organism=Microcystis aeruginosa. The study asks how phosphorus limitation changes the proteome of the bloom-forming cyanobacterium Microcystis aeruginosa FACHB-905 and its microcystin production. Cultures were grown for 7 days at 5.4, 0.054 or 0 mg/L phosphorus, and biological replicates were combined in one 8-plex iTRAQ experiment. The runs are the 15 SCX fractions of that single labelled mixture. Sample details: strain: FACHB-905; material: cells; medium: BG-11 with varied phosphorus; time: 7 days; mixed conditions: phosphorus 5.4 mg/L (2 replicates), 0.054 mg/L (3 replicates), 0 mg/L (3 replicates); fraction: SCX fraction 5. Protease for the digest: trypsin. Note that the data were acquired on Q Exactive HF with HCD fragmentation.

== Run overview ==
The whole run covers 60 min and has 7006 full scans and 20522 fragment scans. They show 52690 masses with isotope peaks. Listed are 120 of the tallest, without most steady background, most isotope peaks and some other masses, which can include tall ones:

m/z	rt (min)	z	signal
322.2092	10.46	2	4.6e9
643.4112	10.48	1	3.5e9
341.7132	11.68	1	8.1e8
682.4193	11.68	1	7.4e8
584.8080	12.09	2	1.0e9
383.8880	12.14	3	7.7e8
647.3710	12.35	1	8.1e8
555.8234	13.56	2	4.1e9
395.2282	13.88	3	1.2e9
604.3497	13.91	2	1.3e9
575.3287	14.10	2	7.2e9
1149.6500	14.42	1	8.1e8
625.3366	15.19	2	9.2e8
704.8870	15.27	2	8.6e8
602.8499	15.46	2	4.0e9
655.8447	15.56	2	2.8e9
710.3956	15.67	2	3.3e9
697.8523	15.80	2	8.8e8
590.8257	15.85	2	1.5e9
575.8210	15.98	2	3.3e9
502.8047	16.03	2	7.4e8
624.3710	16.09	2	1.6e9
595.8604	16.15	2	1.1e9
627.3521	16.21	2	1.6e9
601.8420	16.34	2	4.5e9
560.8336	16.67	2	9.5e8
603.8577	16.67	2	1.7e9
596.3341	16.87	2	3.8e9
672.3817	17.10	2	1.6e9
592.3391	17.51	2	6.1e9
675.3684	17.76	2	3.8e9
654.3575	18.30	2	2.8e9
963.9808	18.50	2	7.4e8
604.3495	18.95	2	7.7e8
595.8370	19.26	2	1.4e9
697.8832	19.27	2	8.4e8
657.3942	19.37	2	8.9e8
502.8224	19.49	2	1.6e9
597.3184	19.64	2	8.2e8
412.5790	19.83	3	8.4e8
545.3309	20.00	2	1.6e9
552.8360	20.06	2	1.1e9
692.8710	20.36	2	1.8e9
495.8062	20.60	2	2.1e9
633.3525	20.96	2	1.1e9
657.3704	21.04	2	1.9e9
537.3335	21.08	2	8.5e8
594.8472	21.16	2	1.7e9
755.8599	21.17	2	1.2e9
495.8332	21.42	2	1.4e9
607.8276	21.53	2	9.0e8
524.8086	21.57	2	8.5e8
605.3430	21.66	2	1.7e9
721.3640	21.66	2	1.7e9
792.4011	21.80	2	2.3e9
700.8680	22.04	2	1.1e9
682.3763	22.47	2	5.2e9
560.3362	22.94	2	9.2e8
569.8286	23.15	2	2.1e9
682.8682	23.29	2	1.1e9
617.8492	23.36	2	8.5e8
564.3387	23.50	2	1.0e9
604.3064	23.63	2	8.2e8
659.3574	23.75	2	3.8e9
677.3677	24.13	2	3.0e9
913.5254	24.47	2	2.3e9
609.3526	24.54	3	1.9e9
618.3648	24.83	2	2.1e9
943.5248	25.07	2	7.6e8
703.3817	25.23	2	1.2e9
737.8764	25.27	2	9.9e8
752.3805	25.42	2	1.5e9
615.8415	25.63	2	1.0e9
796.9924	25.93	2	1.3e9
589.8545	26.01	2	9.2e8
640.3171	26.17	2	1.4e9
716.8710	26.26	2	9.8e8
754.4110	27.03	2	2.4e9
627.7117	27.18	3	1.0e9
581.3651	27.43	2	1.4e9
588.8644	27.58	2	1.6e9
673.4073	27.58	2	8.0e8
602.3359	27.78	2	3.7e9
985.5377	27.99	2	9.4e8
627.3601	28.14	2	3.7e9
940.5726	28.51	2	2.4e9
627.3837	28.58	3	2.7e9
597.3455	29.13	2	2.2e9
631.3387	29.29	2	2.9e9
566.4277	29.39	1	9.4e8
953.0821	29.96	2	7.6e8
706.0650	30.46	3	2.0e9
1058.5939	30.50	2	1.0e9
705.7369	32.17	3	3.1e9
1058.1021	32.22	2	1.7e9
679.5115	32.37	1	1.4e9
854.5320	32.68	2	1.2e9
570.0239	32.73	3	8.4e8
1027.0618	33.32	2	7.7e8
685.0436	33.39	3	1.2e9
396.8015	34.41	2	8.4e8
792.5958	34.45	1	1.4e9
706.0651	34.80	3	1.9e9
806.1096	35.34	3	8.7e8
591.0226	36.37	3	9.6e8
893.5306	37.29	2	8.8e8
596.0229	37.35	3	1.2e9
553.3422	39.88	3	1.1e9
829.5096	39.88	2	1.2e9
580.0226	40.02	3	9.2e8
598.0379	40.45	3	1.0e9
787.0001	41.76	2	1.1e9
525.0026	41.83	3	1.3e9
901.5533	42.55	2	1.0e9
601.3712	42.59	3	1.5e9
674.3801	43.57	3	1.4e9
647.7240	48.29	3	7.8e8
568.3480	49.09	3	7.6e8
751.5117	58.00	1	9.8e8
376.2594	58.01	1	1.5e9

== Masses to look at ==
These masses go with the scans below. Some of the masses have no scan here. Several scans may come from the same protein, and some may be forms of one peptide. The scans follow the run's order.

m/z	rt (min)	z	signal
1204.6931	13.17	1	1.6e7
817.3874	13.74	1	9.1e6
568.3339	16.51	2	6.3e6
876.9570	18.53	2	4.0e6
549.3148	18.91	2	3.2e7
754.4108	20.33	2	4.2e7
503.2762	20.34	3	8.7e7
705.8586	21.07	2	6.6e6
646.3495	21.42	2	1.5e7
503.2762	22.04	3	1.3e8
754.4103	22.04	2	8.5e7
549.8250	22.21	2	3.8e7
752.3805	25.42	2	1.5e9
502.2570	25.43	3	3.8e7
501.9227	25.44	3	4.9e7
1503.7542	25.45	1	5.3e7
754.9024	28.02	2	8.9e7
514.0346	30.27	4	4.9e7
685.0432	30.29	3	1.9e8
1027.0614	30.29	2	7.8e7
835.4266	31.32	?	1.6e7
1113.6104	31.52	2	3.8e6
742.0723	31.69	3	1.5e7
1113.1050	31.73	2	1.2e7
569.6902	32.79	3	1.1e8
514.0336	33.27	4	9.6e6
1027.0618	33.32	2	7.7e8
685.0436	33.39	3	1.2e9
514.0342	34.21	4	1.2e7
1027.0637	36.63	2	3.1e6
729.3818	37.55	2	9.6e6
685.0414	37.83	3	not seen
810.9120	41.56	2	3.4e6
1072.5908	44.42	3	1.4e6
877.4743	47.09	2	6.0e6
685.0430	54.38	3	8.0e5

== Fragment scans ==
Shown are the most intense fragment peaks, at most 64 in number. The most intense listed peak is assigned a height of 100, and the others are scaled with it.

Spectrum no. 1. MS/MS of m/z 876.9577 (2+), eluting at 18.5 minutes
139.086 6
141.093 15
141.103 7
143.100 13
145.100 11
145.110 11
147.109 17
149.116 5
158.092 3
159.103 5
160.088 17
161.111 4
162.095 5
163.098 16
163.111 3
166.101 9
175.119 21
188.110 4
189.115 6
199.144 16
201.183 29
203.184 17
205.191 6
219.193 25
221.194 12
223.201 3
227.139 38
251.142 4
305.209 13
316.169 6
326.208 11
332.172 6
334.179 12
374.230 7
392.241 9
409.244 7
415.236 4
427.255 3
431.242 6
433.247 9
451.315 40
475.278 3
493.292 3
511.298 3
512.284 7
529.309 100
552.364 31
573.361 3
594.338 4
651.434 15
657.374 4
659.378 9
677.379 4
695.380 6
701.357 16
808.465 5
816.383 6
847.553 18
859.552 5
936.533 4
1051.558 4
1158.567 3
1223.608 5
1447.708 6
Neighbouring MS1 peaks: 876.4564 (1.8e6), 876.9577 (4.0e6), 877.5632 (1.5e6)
Sequence: (itraq8)-STTTLQN(deam)GDPASVR picked at isotope +1 - 90%
Source protein: Porin type major outer membrane protein (MAE_06090, B0JPC0)
Fragment assignments: y5 529.309; y1 175.119; y7 701.357; b1 392.241; y5-NH3 512.284; y8 816.383; b4 695.380; b9 1223.608; b5 808.465; b7 1051.558; b4-H2O 677.379; y4-NH3 415.236; b3 594.338; b6 936.533; y1-NH3 158.092; b2 493.292; y5-H2O 511.298; b2-H2O 475.278; y11 1158.567

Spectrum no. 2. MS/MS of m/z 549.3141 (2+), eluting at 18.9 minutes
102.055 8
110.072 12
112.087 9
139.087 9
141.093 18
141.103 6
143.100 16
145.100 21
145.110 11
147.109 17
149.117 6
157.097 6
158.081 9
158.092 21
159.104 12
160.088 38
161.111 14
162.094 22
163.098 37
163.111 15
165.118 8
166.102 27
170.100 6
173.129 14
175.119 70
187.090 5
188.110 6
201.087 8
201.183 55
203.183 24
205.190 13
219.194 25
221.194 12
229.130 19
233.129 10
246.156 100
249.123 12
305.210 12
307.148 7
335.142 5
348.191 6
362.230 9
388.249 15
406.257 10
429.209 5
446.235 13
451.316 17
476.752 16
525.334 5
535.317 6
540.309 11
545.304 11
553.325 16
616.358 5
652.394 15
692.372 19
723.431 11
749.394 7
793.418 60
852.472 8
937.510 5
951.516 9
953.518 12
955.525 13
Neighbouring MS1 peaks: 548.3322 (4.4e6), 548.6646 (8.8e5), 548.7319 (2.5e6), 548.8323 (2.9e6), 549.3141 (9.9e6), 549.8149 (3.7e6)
Sequence: (itraq8)-TFVAEAR - 99%
Source protein: Signal peptidase I (MAE_23650, B0JH35)
Fragment assignments: y2 246.156; y1 175.119; y1-NH3 158.092; y6 692.372; y2-NH3 229.130; b2 553.325; b3 652.394; y4 446.235; tag ion 305.210; y5 545.304; b4 723.431; p-H2O++ 540.309; b1 406.257; immonium R-NH3 112.087; immonium E 102.055; b5 852.472; b2-H2O 535.317; y4-NH3 429.209; a2 525.334

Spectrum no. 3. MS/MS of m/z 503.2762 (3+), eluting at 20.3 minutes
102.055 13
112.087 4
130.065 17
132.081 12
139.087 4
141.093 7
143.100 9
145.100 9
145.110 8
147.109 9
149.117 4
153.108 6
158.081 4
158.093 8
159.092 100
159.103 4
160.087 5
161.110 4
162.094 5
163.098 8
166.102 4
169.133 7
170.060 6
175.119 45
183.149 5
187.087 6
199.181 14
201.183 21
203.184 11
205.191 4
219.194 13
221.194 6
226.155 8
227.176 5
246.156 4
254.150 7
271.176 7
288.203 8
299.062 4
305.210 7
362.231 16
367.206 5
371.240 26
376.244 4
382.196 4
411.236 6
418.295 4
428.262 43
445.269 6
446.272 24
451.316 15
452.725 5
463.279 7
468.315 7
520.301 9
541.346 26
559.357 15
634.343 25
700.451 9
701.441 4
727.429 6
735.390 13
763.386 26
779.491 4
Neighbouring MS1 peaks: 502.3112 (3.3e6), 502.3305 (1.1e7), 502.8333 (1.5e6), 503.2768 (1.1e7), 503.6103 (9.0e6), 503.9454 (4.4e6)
Sequence: (itraq8)-GTGNEWIGTLR - 99%
Source protein: Porin type major outer membrane protein (MAE_06090, B0JPC0)
Fragment assignments: immonium W 159.092; y1 175.119; y4-H2O 428.262; y3-H2O 371.240; b5 763.386; y5-H2O 541.346; b4 634.343; y4 446.272; b1 362.231; y5 559.357; a5 735.390; immonium E 102.055; b3 520.301; y2 288.203; y1-NH3 158.093; b2 463.279; tag ion 305.210; y2-NH3 271.176; y6-H2O 727.429; b2-H2O 445.269; immonium R-NH3 112.087

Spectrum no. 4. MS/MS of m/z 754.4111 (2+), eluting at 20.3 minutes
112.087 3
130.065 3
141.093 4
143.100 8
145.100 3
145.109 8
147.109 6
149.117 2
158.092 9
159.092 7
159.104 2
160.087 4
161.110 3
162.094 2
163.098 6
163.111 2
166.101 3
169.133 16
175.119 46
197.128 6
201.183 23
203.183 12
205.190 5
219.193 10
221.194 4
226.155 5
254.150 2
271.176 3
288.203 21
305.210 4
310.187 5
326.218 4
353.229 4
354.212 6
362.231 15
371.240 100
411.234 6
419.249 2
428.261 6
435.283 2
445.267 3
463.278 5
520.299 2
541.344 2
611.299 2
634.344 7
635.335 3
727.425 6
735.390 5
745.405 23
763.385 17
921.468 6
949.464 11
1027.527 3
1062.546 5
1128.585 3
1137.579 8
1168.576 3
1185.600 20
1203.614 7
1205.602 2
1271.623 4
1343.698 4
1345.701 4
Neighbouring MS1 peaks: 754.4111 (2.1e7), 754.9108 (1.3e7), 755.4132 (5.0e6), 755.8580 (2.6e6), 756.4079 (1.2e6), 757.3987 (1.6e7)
Same neutral mass as scan 3, in a different charge state and at about the same time. Recurring here: scan 3's b1, b2, b3, b4, b5, y1 and y2.
Sequence: (itraq8)-GTGNEWIGTLR - 99%
Source protein: Porin type major outer membrane protein (MAE_06090, B0JPC0)
Fragment assignments: y3-H2O 371.240; y1 175.119; p-H2O++ 745.405; y2 288.203; b5 763.385; b1 362.231; b6 949.464; y1-NH3 158.092; b4 634.344; immonium W 159.092; y6-H2O 727.425; y4-H2O 428.261; a6 921.468; b7 1062.546; a5 735.390; b2 463.278; tag ion 305.210; immonium R-NH3 112.087; y2-NH3 271.176; y9-H2O 1027.527; y10-H2O 1128.585; b2-H2O 445.267; b3 520.299; y5-H2O 541.344; a2 435.283

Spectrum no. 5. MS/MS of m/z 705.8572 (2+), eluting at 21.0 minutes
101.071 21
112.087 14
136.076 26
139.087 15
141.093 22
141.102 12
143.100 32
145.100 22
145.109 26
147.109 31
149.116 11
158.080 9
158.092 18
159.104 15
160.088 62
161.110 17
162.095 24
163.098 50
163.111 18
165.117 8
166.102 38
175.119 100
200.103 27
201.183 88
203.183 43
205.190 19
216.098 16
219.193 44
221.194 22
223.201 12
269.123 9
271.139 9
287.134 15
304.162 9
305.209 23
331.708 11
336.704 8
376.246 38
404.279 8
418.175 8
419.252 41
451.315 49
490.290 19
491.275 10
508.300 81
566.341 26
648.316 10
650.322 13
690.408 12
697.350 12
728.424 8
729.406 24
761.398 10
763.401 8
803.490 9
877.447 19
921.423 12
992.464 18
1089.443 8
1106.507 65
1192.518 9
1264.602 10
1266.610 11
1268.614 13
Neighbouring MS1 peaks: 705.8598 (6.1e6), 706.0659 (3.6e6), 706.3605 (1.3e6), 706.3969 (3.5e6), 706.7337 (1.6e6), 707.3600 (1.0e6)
Sequence: (itraq8)-NAC(cam)LNVMER - 99%
Source protein: Porin type major outer membrane protein (MAE_06090, B0JPC0)
Fragment assignments: y1 175.119; b1 419.252; tag ion 305.209; b2 490.290; b5 877.447; y1-NH3 158.092; y8 992.464; y2-NH3 287.134; immonium R-NH3 112.087; b3 650.322; y7 921.423; p-NH3++ 697.350; y5 648.316; y6 761.398; y2 304.162; y3-NH3 418.175; b4 763.401

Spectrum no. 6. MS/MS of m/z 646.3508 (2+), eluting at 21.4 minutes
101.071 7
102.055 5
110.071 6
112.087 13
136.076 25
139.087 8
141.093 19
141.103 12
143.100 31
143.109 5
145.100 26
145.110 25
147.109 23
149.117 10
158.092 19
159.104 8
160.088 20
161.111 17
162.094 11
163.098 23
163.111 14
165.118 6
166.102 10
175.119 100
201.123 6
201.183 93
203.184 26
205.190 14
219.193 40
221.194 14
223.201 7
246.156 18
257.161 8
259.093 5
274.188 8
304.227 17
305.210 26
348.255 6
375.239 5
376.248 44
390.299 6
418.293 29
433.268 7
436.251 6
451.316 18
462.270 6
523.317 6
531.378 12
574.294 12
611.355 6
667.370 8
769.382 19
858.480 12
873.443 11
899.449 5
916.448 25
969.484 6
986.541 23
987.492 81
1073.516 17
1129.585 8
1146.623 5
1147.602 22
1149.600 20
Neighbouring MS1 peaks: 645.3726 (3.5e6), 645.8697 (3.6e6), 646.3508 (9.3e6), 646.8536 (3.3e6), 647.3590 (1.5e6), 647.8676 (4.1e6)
Sequence: (itraq8)-AFGSYSTVR - 99%
Source protein: Porin type major outer membrane protein (MAE_06090, B0JPC0)
Fragment assignments: y1 175.119; b1 376.248; tag ion 305.210; immonium Y 136.076; y8 916.448; y1-NH3 158.092; y7 769.382; immonium R-NH3 112.087; y2-NH3 257.161; y2 274.188; b4 667.370; b2 523.317; a1 348.255; y4 462.270; b6-H2O 899.449; y3 375.239

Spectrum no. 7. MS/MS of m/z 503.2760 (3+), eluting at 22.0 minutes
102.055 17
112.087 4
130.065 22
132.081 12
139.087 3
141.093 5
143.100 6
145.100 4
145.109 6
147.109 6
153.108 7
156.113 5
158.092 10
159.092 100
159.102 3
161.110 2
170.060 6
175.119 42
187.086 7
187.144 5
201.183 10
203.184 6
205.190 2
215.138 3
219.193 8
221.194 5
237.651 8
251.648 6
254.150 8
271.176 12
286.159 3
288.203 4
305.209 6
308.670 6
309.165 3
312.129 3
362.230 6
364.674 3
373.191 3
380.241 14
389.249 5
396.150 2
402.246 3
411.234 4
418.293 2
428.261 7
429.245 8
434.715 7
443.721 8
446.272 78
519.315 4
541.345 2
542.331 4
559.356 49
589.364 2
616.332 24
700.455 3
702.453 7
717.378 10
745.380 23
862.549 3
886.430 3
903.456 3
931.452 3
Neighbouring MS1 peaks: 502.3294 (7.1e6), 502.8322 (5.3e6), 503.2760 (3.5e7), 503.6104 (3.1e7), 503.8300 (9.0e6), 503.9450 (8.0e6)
The same precursor as scan 3, but 2 min later. Shared peaks include that scan's b1, y1, y2, y4 and y5.
Sequence: (itraq8)-GTGNEWIGTLR - 99%
Source protein: Porin type major outer membrane protein (MAE_06090, B0JPC0)
Fragment assignments: immonium W 159.092; y4 446.272; y5 559.356; y1 175.119; b4-H2O 616.332; b5-H2O 745.380; immonium E 102.055; y2-NH3 271.176; y1-NH3 158.092; y4-NH3 429.245; y4-H2O 428.261; b1 362.230; y3 389.249; internal-TL-CO 187.144; y2 288.203; immonium R-NH3 112.087; y5-NH3 542.331; internal-TL 215.138; b6-H2O 931.452; y5-H2O 541.345

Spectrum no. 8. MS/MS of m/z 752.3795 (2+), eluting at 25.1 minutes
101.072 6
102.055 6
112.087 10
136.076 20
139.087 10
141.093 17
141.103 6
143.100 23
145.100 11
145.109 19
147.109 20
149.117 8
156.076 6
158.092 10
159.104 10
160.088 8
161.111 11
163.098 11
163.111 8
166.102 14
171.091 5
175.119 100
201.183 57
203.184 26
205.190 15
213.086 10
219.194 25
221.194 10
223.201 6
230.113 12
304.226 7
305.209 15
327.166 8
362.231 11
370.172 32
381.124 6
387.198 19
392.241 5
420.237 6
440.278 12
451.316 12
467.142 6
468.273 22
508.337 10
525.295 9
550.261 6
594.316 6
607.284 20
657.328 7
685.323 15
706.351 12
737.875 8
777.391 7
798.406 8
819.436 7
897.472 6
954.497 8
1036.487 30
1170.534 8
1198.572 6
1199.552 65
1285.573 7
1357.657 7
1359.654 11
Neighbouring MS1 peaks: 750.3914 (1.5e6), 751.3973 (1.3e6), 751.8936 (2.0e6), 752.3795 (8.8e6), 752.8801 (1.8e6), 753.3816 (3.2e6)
Sequence: (itraq8)-YGC(cam)IVGYPDR - 99%
Source protein: Porin type major outer membrane protein (MAE_06090, B0JPC0)
Fragment assignments: y1 175.119; y3-NH3 370.172; y9 1036.487; b1 468.273; immonium Y 136.076; y5 607.284; y3 387.198; b3 685.323; y6 706.351; a1 440.278; y1-NH3 158.092; immonium R-NH3 112.087; b2 525.295; b4 798.406; b6 954.497; y7 819.436; a3 657.328; b5 897.472; y4 550.261

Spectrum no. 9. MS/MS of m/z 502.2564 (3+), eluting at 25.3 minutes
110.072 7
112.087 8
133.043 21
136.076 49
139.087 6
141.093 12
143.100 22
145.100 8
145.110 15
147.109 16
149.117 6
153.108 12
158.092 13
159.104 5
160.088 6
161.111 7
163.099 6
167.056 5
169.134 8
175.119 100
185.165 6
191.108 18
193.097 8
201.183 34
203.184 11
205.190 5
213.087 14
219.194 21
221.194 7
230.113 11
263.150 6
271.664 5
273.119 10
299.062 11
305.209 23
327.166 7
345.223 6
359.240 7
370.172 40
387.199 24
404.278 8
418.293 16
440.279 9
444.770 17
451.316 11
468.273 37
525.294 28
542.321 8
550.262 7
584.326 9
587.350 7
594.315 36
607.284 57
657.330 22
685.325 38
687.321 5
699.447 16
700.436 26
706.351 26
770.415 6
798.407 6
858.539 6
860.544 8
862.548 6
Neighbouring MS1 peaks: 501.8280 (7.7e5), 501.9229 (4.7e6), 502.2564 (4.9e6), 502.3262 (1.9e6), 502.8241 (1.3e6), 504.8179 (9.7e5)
Sequence: (itraq8)-YGC(cam)IVGYPDR picked at isotope +1 - 99%
Source protein: Porin type major outer membrane protein (MAE_06090, B0JPC0)
Fragment assignments: y1 175.119; y5 607.284; immonium Y 136.076; y3-NH3 370.172; b3 685.325; b1 468.273; b2 525.294; y6 706.351; y3 387.199; a3 657.330; immonium C(cam) 133.043; internal-PD 213.087; y1-NH3 158.092; y2-NH3 273.119; a1 440.279; immonium R-NH3 112.087; y4 550.262; a4 770.415; b4 798.407

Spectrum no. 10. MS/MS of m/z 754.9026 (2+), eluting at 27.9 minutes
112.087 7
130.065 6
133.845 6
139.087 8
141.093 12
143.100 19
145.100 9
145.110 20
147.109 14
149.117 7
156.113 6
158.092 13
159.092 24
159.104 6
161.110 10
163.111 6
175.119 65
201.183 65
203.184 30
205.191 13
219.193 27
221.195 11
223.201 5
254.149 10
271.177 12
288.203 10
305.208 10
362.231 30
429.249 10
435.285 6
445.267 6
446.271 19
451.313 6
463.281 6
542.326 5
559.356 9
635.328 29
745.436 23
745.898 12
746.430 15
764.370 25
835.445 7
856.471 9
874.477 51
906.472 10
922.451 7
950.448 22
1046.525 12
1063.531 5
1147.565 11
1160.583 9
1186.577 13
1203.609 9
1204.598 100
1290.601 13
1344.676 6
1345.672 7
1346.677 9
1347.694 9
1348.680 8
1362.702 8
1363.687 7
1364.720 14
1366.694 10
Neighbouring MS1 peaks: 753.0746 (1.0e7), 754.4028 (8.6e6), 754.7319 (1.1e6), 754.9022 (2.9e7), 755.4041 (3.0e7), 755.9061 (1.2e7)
Compared with scan 4, this peptide measures about 0.98 Da heavier. Recurring here: scan 4's b1, b2, y1 and y2. Shifted by that mass: scan 4's b4 to 635.328, b5 to 764.370, b6 to 950.448, b7 to 1063.531.
Sequence: (itraq8)-GTGN(deam)EWIGTLR - 99%
Source protein: Porin type major outer membrane protein (MAE_06090, B0JPC0)
Fragment assignments: y1 175.119; y7 874.477; b1 362.231; b4 635.328; b5 764.370; immonium W 159.092; y6 745.436; b6 950.448; y4 446.271; y1-NH3 158.092; y2-NH3 271.177; p-H2O++ 745.898; y9 1046.525; y10 1147.565; y2 288.203; y4-NH3 429.249; y7-H2O 856.471; y5 559.356; immonium R-NH3 112.087; a6 922.451; a2 435.285; b2-H2O 445.267; b2 463.281; b7 1063.531; y5-NH3 542.326

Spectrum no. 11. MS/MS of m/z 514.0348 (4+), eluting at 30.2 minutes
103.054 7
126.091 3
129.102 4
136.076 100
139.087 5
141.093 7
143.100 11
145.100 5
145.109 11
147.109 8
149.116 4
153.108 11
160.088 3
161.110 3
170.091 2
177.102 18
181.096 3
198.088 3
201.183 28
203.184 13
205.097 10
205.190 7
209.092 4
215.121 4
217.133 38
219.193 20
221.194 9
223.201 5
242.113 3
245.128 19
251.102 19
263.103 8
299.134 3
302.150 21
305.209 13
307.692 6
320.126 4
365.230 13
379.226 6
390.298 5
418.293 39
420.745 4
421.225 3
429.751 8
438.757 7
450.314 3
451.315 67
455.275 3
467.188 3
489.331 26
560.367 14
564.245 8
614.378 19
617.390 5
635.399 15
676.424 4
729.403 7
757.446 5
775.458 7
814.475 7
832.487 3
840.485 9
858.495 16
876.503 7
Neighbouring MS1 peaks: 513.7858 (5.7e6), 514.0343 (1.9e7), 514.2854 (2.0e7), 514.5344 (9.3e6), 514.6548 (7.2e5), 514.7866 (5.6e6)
Sequence: (itraq8)-LAAGSATPFGFDYK(itraq8) - 99%
Source protein: Porin type major outer membrane protein (MAE_06090, B0JPC0)
Fragment assignments: immonium Y 136.076; y1 451.315; b1 418.293; internal-PF-CO 217.133; b2 489.331; internal-PFG 302.150; internal-PF 245.128; y2 614.378; internal-FG-CO 177.102; b7-H2O 858.495; b3 560.367; tag ion 305.209; internal-FG 205.097; internal-PFGFD 564.245; internal-FD 263.103; y3 729.403; b6 775.458; b7 876.503; y2++ 307.692; b4 617.390; a1 390.298; b6-H2O 757.446; internal-FGFD 467.188

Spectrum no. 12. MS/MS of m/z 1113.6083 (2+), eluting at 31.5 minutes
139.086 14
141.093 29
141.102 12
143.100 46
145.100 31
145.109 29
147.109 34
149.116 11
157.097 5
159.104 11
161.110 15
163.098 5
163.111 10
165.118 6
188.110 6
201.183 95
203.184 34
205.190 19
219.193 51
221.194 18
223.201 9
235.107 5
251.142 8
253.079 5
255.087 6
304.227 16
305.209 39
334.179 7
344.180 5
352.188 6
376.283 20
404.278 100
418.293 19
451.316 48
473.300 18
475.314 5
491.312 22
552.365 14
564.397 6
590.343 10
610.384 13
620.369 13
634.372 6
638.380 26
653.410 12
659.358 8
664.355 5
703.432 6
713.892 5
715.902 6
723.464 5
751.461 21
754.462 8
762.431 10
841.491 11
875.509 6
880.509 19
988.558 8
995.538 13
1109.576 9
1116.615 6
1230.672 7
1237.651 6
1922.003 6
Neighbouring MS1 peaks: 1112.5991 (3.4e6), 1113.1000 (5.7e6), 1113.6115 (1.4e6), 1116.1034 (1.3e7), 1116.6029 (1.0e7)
Sequence: (itraq8)-VSFLEN(deam)NQFSTTTK(itraq8) picked at isotope +1 - 85%; else something else - 15%
Source protein: Porin type major outer membrane protein (MAE_06090, B0JPC0)
Fragment assignments: b1 404.278; y1 451.316; tag ion 305.209; b3 638.380; b2 491.312; b4 751.461; a1 376.283; b5 880.509; b2-H2O 473.300; y2 552.365; b6 995.538; a3 610.384; b3-H2O 620.369; y3 653.410; y5 841.491; b7 1109.576; y6 988.558; y4 754.462; y8 1230.672; b8 1237.651; y7 1116.615; a4 723.464; y9-H2O++ 664.355

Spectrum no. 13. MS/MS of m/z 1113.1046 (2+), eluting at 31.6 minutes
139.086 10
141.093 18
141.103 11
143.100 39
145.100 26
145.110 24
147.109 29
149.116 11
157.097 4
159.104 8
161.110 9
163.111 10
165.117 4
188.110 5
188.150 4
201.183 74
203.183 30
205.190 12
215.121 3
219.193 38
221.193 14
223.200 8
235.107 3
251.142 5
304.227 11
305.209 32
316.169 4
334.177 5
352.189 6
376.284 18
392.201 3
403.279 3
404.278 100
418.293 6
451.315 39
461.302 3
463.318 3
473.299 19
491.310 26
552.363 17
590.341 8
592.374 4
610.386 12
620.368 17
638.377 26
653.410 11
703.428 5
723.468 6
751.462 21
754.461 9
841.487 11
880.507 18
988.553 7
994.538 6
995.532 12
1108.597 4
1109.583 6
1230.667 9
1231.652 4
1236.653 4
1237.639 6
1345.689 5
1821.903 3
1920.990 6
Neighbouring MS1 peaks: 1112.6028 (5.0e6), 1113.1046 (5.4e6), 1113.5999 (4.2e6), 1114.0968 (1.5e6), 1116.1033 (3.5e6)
Sequence: (itraq8)-VSFLEN(deam)NQFSTTTK(itraq8) - 70%; else (itraq8)-VSFLENN(deam)QFSTTTK(itraq8) - 5%; else (itraq8)-VSFLENNQ(deam)FSTTTK(itraq8) - 5%; else (itraq8)-VSFLENNQFSTTTK(itraq8) picked at isotope +1 - 5%
The extra dalton could be deamidation or an isotope peak.
Source protein: Porin type major outer membrane protein (MAE_06090, B0JPC0)
Fragment assignments, taking the likeliest candidate: b1 404.278; y1 451.315; tag ion 305.209; b2 491.310; b3 638.377; b4 751.462; b2-H2O 473.299; b5 880.507; a1 376.284; b3-H2O 620.368; y2 552.363; b6 995.532; a3 610.386; y3 653.410; y5 841.487; y8 1230.667; y4 754.461; y6 988.553; b7 1109.583; a4 723.468; b8 1237.639; y9 1345.689; internal-SF 235.107; y13 1821.903; a2 463.318

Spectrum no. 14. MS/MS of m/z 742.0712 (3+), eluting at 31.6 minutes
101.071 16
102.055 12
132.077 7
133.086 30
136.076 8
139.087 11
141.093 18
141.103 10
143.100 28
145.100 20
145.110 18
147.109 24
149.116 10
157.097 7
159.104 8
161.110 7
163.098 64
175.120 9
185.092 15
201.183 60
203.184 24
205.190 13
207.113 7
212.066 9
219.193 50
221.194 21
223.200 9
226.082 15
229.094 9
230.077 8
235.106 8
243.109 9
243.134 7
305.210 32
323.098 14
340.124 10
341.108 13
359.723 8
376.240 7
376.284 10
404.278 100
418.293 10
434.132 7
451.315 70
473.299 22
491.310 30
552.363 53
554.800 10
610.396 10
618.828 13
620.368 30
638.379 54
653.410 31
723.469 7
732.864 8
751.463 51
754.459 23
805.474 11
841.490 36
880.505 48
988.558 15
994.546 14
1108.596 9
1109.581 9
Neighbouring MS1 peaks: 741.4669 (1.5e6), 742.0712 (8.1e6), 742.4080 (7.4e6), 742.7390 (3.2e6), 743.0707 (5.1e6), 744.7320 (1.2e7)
Sequence: (itraq8)-VSFLENNQFSTTTK(itraq8) - 99%
Source protein: Porin type major outer membrane protein (MAE_06090, B0JPC0)
Fragment assignments: b1 404.278; y1 451.315; b3 638.379; y2 552.363; b4 751.463; b5 880.505; y5 841.490; tag ion 305.210; y3 653.410; b2 491.310; b3-H2O 620.368; y4 754.459; b2-H2O 473.299; immonium Q 101.071; y6 988.558; b6 994.546; immonium E 102.055; a1 376.284; internal-NN 229.094; internal-NQ 243.109; b7 1108.596; internal-SF 235.106; internal-SF-CO 207.113; internal-LE 243.134; a4 723.469

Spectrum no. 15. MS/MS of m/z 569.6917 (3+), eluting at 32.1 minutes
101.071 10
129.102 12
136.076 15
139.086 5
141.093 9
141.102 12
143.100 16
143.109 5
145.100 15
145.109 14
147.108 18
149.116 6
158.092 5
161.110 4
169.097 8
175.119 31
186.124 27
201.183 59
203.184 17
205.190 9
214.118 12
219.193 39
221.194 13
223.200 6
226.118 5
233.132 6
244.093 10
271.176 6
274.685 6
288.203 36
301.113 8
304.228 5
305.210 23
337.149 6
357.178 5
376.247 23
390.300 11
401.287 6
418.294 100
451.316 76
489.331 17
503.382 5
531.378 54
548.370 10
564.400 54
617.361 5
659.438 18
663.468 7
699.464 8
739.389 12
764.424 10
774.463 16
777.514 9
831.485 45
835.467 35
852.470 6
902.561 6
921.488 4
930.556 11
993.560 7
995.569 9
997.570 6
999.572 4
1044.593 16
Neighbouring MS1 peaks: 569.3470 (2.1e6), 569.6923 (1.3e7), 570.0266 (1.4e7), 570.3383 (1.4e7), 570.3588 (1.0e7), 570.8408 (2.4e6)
Sequence: (itraq8)-LIQDGVNVLK(itraq8) - 99%
Source protein: Porin type major outer membrane protein (MAE_06090, B0JPC0)
Fragment assignments: b1 418.294; y1 451.316; b2 531.378; y2 564.400; b5 831.485; tag ion 305.210; b3 659.438; b4 774.463; b7 1044.593; b6 930.556; a1 390.300; immonium Q 101.071; y4 777.514; internal-QDG 301.113; y3 663.468; a6 902.561; a2 503.382; internal-IQD 357.178

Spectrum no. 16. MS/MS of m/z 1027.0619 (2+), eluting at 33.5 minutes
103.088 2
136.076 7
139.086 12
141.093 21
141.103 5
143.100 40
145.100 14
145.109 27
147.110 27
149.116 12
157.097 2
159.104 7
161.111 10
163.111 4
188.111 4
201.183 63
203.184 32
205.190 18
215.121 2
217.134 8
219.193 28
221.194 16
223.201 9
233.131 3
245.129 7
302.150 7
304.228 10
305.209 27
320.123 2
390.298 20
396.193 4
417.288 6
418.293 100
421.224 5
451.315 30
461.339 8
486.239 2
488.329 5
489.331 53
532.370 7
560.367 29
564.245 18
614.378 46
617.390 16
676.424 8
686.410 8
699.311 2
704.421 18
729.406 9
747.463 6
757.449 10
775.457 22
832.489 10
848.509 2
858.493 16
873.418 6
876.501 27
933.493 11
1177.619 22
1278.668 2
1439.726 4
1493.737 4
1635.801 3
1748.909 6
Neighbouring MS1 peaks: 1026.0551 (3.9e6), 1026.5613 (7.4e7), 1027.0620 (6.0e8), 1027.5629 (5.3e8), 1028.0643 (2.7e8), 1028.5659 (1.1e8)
Same neutral mass as scan 11, in a different charge state, but 3 min later. The peaks in common include scan 11's b2, b3, b4, b6, b7, y1, y2 and y3.
Sequence: (itraq8)-LAAGSATPFGFDYK(itraq8) - 99%
Source protein: Porin type major outer membrane protein (MAE_06090, B0JPC0)
Fragment assignments: b1 418.293; b2 489.331; y2 614.378; y1 451.315; b3 560.367; tag ion 305.209; b7 876.501; b6 775.457; y7 1177.619; a1 390.298; internal-PFGFD 564.245; b5 704.421; b4 617.390; b7-H2O 858.493; y5 933.493; b6-H2O 757.449; y3 729.406; b5-H2O 686.410; a5 676.424; a2 461.339; internal-PF-CO 217.134; immonium Y 136.076; internal-PFG 302.150; internal-PF 245.129; a3 532.370; a6 747.463; b12 1439.726; y11 1493.737; y13 1635.801; internal-GFD 320.123; a7 848.509; y8 1278.668

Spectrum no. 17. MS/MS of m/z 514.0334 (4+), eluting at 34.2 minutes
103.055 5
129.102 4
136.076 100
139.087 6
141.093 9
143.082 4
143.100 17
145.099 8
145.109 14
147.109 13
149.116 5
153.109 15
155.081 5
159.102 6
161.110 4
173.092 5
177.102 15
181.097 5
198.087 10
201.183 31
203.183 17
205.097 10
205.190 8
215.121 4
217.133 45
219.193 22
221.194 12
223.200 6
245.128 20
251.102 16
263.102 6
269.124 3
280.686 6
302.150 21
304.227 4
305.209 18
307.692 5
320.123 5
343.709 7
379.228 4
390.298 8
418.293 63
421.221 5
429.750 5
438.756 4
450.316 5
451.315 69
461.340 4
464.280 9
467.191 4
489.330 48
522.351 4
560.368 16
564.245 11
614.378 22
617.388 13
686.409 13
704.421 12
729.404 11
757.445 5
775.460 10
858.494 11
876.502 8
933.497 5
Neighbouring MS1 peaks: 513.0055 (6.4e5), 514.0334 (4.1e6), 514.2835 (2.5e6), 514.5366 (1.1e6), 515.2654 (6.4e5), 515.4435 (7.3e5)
Same neutral mass as scan 16, at another charge. The peaks in common include scan 16's b4, b5, b6, b7, y1, y2, y3 and y5.
Sequence: (itraq8)-LAAGSATPFGFDYK(itraq8) - 99%
Source protein: Porin type major outer membrane protein (MAE_06090, B0JPC0)
Fragment assignments: immonium Y 136.076; y1 451.315; b1 418.293; b2 489.330; internal-PF-CO 217.133; y2 614.378; internal-PFG 302.150; internal-PF 245.128; tag ion 305.209; b3 560.368; internal-FG-CO 177.102; b4 617.388; b5-H2O 686.409; b5 704.421; internal-PFGFD 564.245; y3 729.404; b7-H2O 858.494; internal-FG 205.097; b6 775.460; b7 876.502; a1 390.298; internal-FD 263.102; internal-AT 173.092; internal-GFD 320.123; y2++ 307.692; internal-AT-H2O 155.081; y5 933.497; b6-H2O 757.445; internal-FGFD 467.191; a2 461.340; internal-AA 143.082

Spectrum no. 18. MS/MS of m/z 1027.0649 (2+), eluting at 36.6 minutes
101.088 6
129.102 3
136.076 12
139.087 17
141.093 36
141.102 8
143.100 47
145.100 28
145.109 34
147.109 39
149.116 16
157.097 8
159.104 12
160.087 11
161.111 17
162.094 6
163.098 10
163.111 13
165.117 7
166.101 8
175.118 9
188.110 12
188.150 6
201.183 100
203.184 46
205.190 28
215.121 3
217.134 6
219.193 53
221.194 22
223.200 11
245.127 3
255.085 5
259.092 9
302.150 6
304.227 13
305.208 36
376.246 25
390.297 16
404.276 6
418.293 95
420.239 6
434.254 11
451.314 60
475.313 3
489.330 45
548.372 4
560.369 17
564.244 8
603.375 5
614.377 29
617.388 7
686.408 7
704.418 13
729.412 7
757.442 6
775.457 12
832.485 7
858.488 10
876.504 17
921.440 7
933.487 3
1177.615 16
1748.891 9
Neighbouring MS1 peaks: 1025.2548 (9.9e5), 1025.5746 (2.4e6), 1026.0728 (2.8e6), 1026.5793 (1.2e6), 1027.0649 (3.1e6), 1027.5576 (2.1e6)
Same neutral mass as scan 11, in a different charge state, but 6 min later. The peaks in common include that scan's b1, b2, b3, b4, b6, b7, y1 and y2.
Sequence: (itraq8)-LAAGSATPFGFDYK(itraq8) - 99%
Source protein: Porin type major outer membrane protein (MAE_06090, B0JPC0)
Fragment assignments: b1 418.293; y1 451.314; b2 489.330; tag ion 305.208; y2 614.377; b3 560.369; b7 876.504; a1 390.297; y7 1177.615; b5 704.418; immonium Y 136.076; b6 775.457; b7-H2O 858.488; internal-PFGFD 564.244; b4 617.388; b5-H2O 686.408; internal-PFG 302.150; b6-H2O 757.442; y5 933.487

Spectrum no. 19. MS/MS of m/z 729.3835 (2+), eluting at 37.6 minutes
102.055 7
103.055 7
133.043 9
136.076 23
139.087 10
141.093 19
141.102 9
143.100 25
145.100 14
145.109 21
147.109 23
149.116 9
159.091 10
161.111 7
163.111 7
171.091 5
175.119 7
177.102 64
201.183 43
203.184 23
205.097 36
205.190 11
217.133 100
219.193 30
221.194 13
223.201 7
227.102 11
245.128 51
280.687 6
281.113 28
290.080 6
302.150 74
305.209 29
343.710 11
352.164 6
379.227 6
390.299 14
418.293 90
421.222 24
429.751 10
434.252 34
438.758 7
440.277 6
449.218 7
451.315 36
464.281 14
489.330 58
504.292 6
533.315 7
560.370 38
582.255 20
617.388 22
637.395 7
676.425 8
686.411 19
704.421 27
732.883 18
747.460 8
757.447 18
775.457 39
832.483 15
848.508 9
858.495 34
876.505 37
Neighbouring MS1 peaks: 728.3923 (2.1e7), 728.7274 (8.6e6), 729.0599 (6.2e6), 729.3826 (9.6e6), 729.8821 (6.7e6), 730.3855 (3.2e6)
Compared with scan 17, the neutral mass is about 595.35 Da lighter. Shared peaks include that scan's b1, b2, b3, b4, b5, b6 and b7.
Sequence: (itraq8)-LAAGSATPFGFD - 99%
Source protein: Porin type major outer membrane protein (MAE_06090, B0JPC0)
Fragment assignments: b1 418.293; internal-PFG 302.150; b2 489.330; b6 775.457; b3 560.370; b7 876.505; b7-H2O 858.495; tag ion 305.209; y2 281.113; b5 704.421; b4 617.388; y5 582.255; b5-H2O 686.411; b6-H2O 757.447; a1 390.299; a7 848.508; a5 676.425; a6 747.460; internal-PFGF 449.218; internal-FGF 352.164

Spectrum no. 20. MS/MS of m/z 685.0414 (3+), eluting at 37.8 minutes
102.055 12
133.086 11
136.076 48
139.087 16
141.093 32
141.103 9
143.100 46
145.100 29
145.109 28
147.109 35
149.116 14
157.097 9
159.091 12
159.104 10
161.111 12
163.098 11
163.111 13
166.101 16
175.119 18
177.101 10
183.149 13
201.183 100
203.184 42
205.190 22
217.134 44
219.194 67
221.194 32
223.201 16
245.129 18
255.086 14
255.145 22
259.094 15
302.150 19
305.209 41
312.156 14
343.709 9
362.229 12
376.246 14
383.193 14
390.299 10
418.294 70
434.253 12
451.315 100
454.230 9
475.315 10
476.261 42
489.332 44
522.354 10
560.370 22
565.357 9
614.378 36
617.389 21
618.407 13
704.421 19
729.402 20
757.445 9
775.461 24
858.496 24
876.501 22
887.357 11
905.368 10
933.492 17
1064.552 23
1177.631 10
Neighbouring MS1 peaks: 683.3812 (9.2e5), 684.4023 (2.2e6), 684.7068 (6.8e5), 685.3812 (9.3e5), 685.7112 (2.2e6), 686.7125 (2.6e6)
Same neutral mass as scan 17, at another charge, but 4 min later. Shared peaks include that scan's b4, b5, b6, b7, y1, y2, y3 and y5.
Sequence: (itraq8)-LAAGSATPFGFDYK(itraq8) - 99%
Source protein: Porin type major outer membrane protein (MAE_06090, B0JPC0)
Fragment assignments: y1 451.315; b1 418.294; immonium Y 136.076; b2 489.332; tag ion 305.209; y2 614.378; b6 775.461; b7-H2O 858.496; b7 876.501; b3 560.370; b4 617.389; y3 729.402; internal-PFG 302.150; b5 704.421; y5 933.492; b10 1177.631; a1 390.299; b6-H2O 757.445

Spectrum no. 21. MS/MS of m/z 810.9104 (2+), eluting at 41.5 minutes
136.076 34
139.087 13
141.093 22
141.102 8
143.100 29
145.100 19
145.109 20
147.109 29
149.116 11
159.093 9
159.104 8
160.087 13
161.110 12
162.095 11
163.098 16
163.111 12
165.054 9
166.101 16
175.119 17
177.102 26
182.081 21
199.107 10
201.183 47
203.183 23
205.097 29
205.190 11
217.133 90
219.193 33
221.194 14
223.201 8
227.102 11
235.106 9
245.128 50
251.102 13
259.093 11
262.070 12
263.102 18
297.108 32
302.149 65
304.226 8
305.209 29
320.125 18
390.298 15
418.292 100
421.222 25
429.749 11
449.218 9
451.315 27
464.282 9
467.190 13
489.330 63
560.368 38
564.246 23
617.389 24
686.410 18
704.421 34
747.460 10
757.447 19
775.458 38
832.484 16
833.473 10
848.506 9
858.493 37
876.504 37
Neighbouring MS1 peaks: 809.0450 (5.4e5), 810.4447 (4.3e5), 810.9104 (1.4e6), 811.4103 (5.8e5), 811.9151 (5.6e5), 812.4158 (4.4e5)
Against scan 19, this peptide measures about 163.05 Da heavier. The peaks in common include scan 19's b1, b2, b3, b4, b5, b6 and b7.
Sequence: (itraq8)-LAAGSATPFGFDY - 99%
Source protein: Porin type major outer membrane protein (MAE_06090, B0JPC0)
Fragment assignments: b1 418.292; internal-PFG 302.149; b2 489.330; b3 560.368; b6 775.458; b7 876.504; b7-H2O 858.493; immonium Y 136.076; b5 704.421; y2 297.108; tag ion 305.209; b4 617.389; internal-PFGFD 564.246; y1 182.081; b6-H2O 757.447; internal-GFD 320.125; b5-H2O 686.410; a1 390.298; internal-FGFD 467.190; a6 747.460; a7 848.506; internal-PFGF 449.218

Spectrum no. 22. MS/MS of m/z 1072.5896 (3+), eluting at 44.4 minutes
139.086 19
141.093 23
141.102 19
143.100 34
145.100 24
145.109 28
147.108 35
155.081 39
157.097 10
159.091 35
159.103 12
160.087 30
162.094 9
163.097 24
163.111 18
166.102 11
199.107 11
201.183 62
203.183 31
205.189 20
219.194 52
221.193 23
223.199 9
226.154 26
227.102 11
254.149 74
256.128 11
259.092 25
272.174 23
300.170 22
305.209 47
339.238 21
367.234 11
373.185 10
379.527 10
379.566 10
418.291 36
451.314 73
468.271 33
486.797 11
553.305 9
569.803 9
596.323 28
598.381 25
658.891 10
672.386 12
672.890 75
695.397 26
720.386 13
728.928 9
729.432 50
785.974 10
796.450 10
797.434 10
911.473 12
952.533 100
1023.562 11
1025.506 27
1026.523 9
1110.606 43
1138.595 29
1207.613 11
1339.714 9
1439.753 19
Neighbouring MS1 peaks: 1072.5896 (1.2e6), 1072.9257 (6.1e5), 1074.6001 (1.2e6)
Sequence: (itraq8)-YQVTDNISITPGVIWISAPEQFK(itraq8) picked at isotope +1 - 99%
Source protein: Porin type major outer membrane protein (MAE_06090, B0JPC0)
Fragment assignments: y5 952.533; internal-PGV 254.149; y1 451.314; tag ion 305.209; y7 1110.606; immonium W 159.091; b1 468.271; b7 1138.595; b2 596.323; b6 1025.506; b3 695.397; y2 598.381; b10 1439.753; b5 911.473; y6 1023.562; b8-H2O 1207.613; internal-TPG 256.128; internal-PGVI 367.234; b4 796.450; internal-PGVIW 553.305

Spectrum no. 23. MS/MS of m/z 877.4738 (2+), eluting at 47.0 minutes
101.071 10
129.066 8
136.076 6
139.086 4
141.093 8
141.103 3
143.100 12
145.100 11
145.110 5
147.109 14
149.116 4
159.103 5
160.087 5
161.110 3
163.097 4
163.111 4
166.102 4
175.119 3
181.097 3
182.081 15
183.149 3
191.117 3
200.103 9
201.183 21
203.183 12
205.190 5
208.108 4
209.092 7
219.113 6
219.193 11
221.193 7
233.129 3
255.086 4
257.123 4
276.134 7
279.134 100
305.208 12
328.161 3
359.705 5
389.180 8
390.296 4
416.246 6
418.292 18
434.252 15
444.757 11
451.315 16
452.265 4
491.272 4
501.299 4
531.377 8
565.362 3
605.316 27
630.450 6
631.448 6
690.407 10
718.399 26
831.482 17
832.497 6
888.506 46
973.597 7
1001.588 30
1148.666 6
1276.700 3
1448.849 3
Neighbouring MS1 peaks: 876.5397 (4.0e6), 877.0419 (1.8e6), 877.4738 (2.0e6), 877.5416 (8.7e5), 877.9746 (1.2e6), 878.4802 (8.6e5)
Sequence: (itraq8)-EGNILGLFAGAQPY - 99%
Source protein: Porin type major outer membrane protein (MAE_06090, B0JPC0)
Fragment assignments: y2 279.134; b6 888.506; b7 1001.588; b3 605.316; b4 718.399; b5 831.482; y1 182.081; b1 434.252; tag ion 305.208; a4 690.407; immonium Q 101.071; internal-AQ 200.103; y3-H2O 389.180; internal-AG 129.066; internal-FAG 276.134; a7 973.597; internal-FA 219.113; immonium Y 136.076; b8 1148.666; internal-GAQ 257.123; b2 491.272; internal-AGAQ 328.161; internal-FA-CO 191.117; b10 1276.700

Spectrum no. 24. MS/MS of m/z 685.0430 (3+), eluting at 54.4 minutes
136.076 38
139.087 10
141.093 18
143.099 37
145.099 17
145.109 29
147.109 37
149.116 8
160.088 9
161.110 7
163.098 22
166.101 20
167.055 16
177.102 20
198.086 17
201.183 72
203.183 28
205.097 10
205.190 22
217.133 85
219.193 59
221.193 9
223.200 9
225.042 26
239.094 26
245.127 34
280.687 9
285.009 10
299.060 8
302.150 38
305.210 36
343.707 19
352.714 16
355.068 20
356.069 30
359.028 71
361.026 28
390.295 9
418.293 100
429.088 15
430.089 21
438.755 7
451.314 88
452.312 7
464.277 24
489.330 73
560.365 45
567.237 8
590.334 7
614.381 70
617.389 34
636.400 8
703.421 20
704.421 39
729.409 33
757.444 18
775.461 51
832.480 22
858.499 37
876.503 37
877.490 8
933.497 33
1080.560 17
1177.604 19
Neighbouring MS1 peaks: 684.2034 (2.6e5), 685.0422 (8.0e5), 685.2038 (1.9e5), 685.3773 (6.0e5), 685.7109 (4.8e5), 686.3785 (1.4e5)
Same neutral mass as scan 16, in a different charge state, but 21 min later. Recurring here: scan 16's b5, b6, b7, y1, y2, y3, y5 and y7.
Sequence: (itraq8)-LAAGSATPFGFDYK(itraq8) - 99%
Source protein: Porin type major outer membrane protein (MAE_06090, B0JPC0)
Fragment assignments: b1 418.293; y1 451.314; internal-PF-CO 217.133; b2 489.330; y2 614.381; b6 775.461; b3 560.365; b5 704.421; immonium Y 136.076; internal-PFG 302.150; b7-H2O 858.499; b7 876.503; tag ion 305.210; internal-PF 245.127; b4 617.389; y5 933.497; y3 729.409; internal-FG-CO 177.102; y7 1177.604; b6-H2O 757.444; y6 1080.560; internal-FG 205.097; a1 390.295

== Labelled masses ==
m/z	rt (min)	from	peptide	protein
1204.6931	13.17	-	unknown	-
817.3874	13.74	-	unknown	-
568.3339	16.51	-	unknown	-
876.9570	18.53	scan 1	(itraq8)-STTTLQN(deam)GDPASVR picked at isotope +1	Porin type major outer membrane protein (B0JPC0)
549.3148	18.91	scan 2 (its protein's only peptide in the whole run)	(itraq8)-TFVAEAR	Signal peptidase I (B0JH35) (rests on one peptide)
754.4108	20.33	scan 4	(itraq8)-GTGNEWIGTLR	Porin type major outer membrane protein (B0JPC0)
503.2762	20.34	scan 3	(itraq8)-GTGNEWIGTLR	Porin type major outer membrane protein (B0JPC0)
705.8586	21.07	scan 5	(itraq8)-NAC(cam)LNVMER	Porin type major outer membrane protein (B0JPC0)
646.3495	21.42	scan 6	(itraq8)-AFGSYSTVR	Porin type major outer membrane protein (B0JPC0)
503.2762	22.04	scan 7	(itraq8)-GTGNEWIGTLR	Porin type major outer membrane protein (B0JPC0)
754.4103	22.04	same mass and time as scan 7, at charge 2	(itraq8)-GTGNEWIGTLR	Porin type major outer membrane protein (B0JPC0)
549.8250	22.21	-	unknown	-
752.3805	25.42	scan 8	(itraq8)-YGC(cam)IVGYPDR	Porin type major outer membrane protein (B0JPC0)
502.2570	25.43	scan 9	(itraq8)-YGC(cam)IVGYPDR picked at isotope +1	Porin type major outer membrane protein (B0JPC0)
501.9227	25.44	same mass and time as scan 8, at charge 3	(itraq8)-YGC(cam)IVGYPDR	Porin type major outer membrane protein (B0JPC0)
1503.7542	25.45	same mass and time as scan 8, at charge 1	(itraq8)-YGC(cam)IVGYPDR	Porin type major outer membrane protein (B0JPC0)
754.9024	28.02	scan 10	(itraq8)-GTGN(deam)EWIGTLR	Porin type major outer membrane protein (B0JPC0)
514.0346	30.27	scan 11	(itraq8)-LAAGSATPFGFDYK(itraq8)	Porin type major outer membrane protein (B0JPC0)
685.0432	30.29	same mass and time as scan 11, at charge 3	(itraq8)-LAAGSATPFGFDYK(itraq8)	Porin type major outer membrane protein (B0JPC0)
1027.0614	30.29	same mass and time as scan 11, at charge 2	(itraq8)-LAAGSATPFGFDYK(itraq8)	Porin type major outer membrane protein (B0JPC0)
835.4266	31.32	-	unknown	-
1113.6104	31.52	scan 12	(itraq8)-VSFLEN(deam)NQFSTTTK(itraq8) picked at isotope +1	Porin type major outer membrane protein (B0JPC0)
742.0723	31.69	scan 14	(itraq8)-VSFLENNQFSTTTK(itraq8)	Porin type major outer membrane protein (B0JPC0)
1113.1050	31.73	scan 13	(itraq8)-VSFLEN(deam)NQFSTTTK(itraq8) (uncertain)	Porin type major outer membrane protein (B0JPC0)
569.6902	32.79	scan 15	(itraq8)-LIQDGVNVLK(itraq8)	Porin type major outer membrane protein (B0JPC0)
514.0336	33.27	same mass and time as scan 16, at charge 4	(itraq8)-LAAGSATPFGFDYK(itraq8)	Porin type major outer membrane protein (B0JPC0)
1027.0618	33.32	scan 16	(itraq8)-LAAGSATPFGFDYK(itraq8)	Porin type major outer membrane protein (B0JPC0)
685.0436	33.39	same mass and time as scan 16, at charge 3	(itraq8)-LAAGSATPFGFDYK(itraq8)	Porin type major outer membrane protein (B0JPC0)
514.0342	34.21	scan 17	(itraq8)-LAAGSATPFGFDYK(itraq8)	Porin type major outer membrane protein (B0JPC0)
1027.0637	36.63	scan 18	(itraq8)-LAAGSATPFGFDYK(itraq8)	Porin type major outer membrane protein (B0JPC0)
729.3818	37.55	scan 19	(itraq8)-LAAGSATPFGFD	Porin type major outer membrane protein (B0JPC0)
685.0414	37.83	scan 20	(itraq8)-LAAGSATPFGFDYK(itraq8)	Porin type major outer membrane protein (B0JPC0)
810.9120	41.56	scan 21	(itraq8)-LAAGSATPFGFDY	Porin type major outer membrane protein (B0JPC0)
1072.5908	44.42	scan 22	(itraq8)-YQVTDNISITPGVIWISAPEQFK(itraq8) picked at isotope +1	Porin type major outer membrane protein (B0JPC0)
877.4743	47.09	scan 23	(itraq8)-EGNILGLFAGAQPY	Porin type major outer membrane protein (B0JPC0)
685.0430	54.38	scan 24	(itraq8)-LAAGSATPFGFDYK(itraq8)	Porin type major outer membrane protein (B0JPC0)

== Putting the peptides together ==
- Scans 1, 3, 4, 5, 6, 7, 8, 9, 10, 11, 12, 13, 14, 15, 16, 17, 18, 19, 20, 21, 22, 23 and 24: 12 peptides of Porin type major outer membrane protein (MAE_06090, B0JPC0). These scans cover residues 106-115, 133-151, 182-195, 241-268, 506-514, 538-551 and 578-611 of its 616 residues.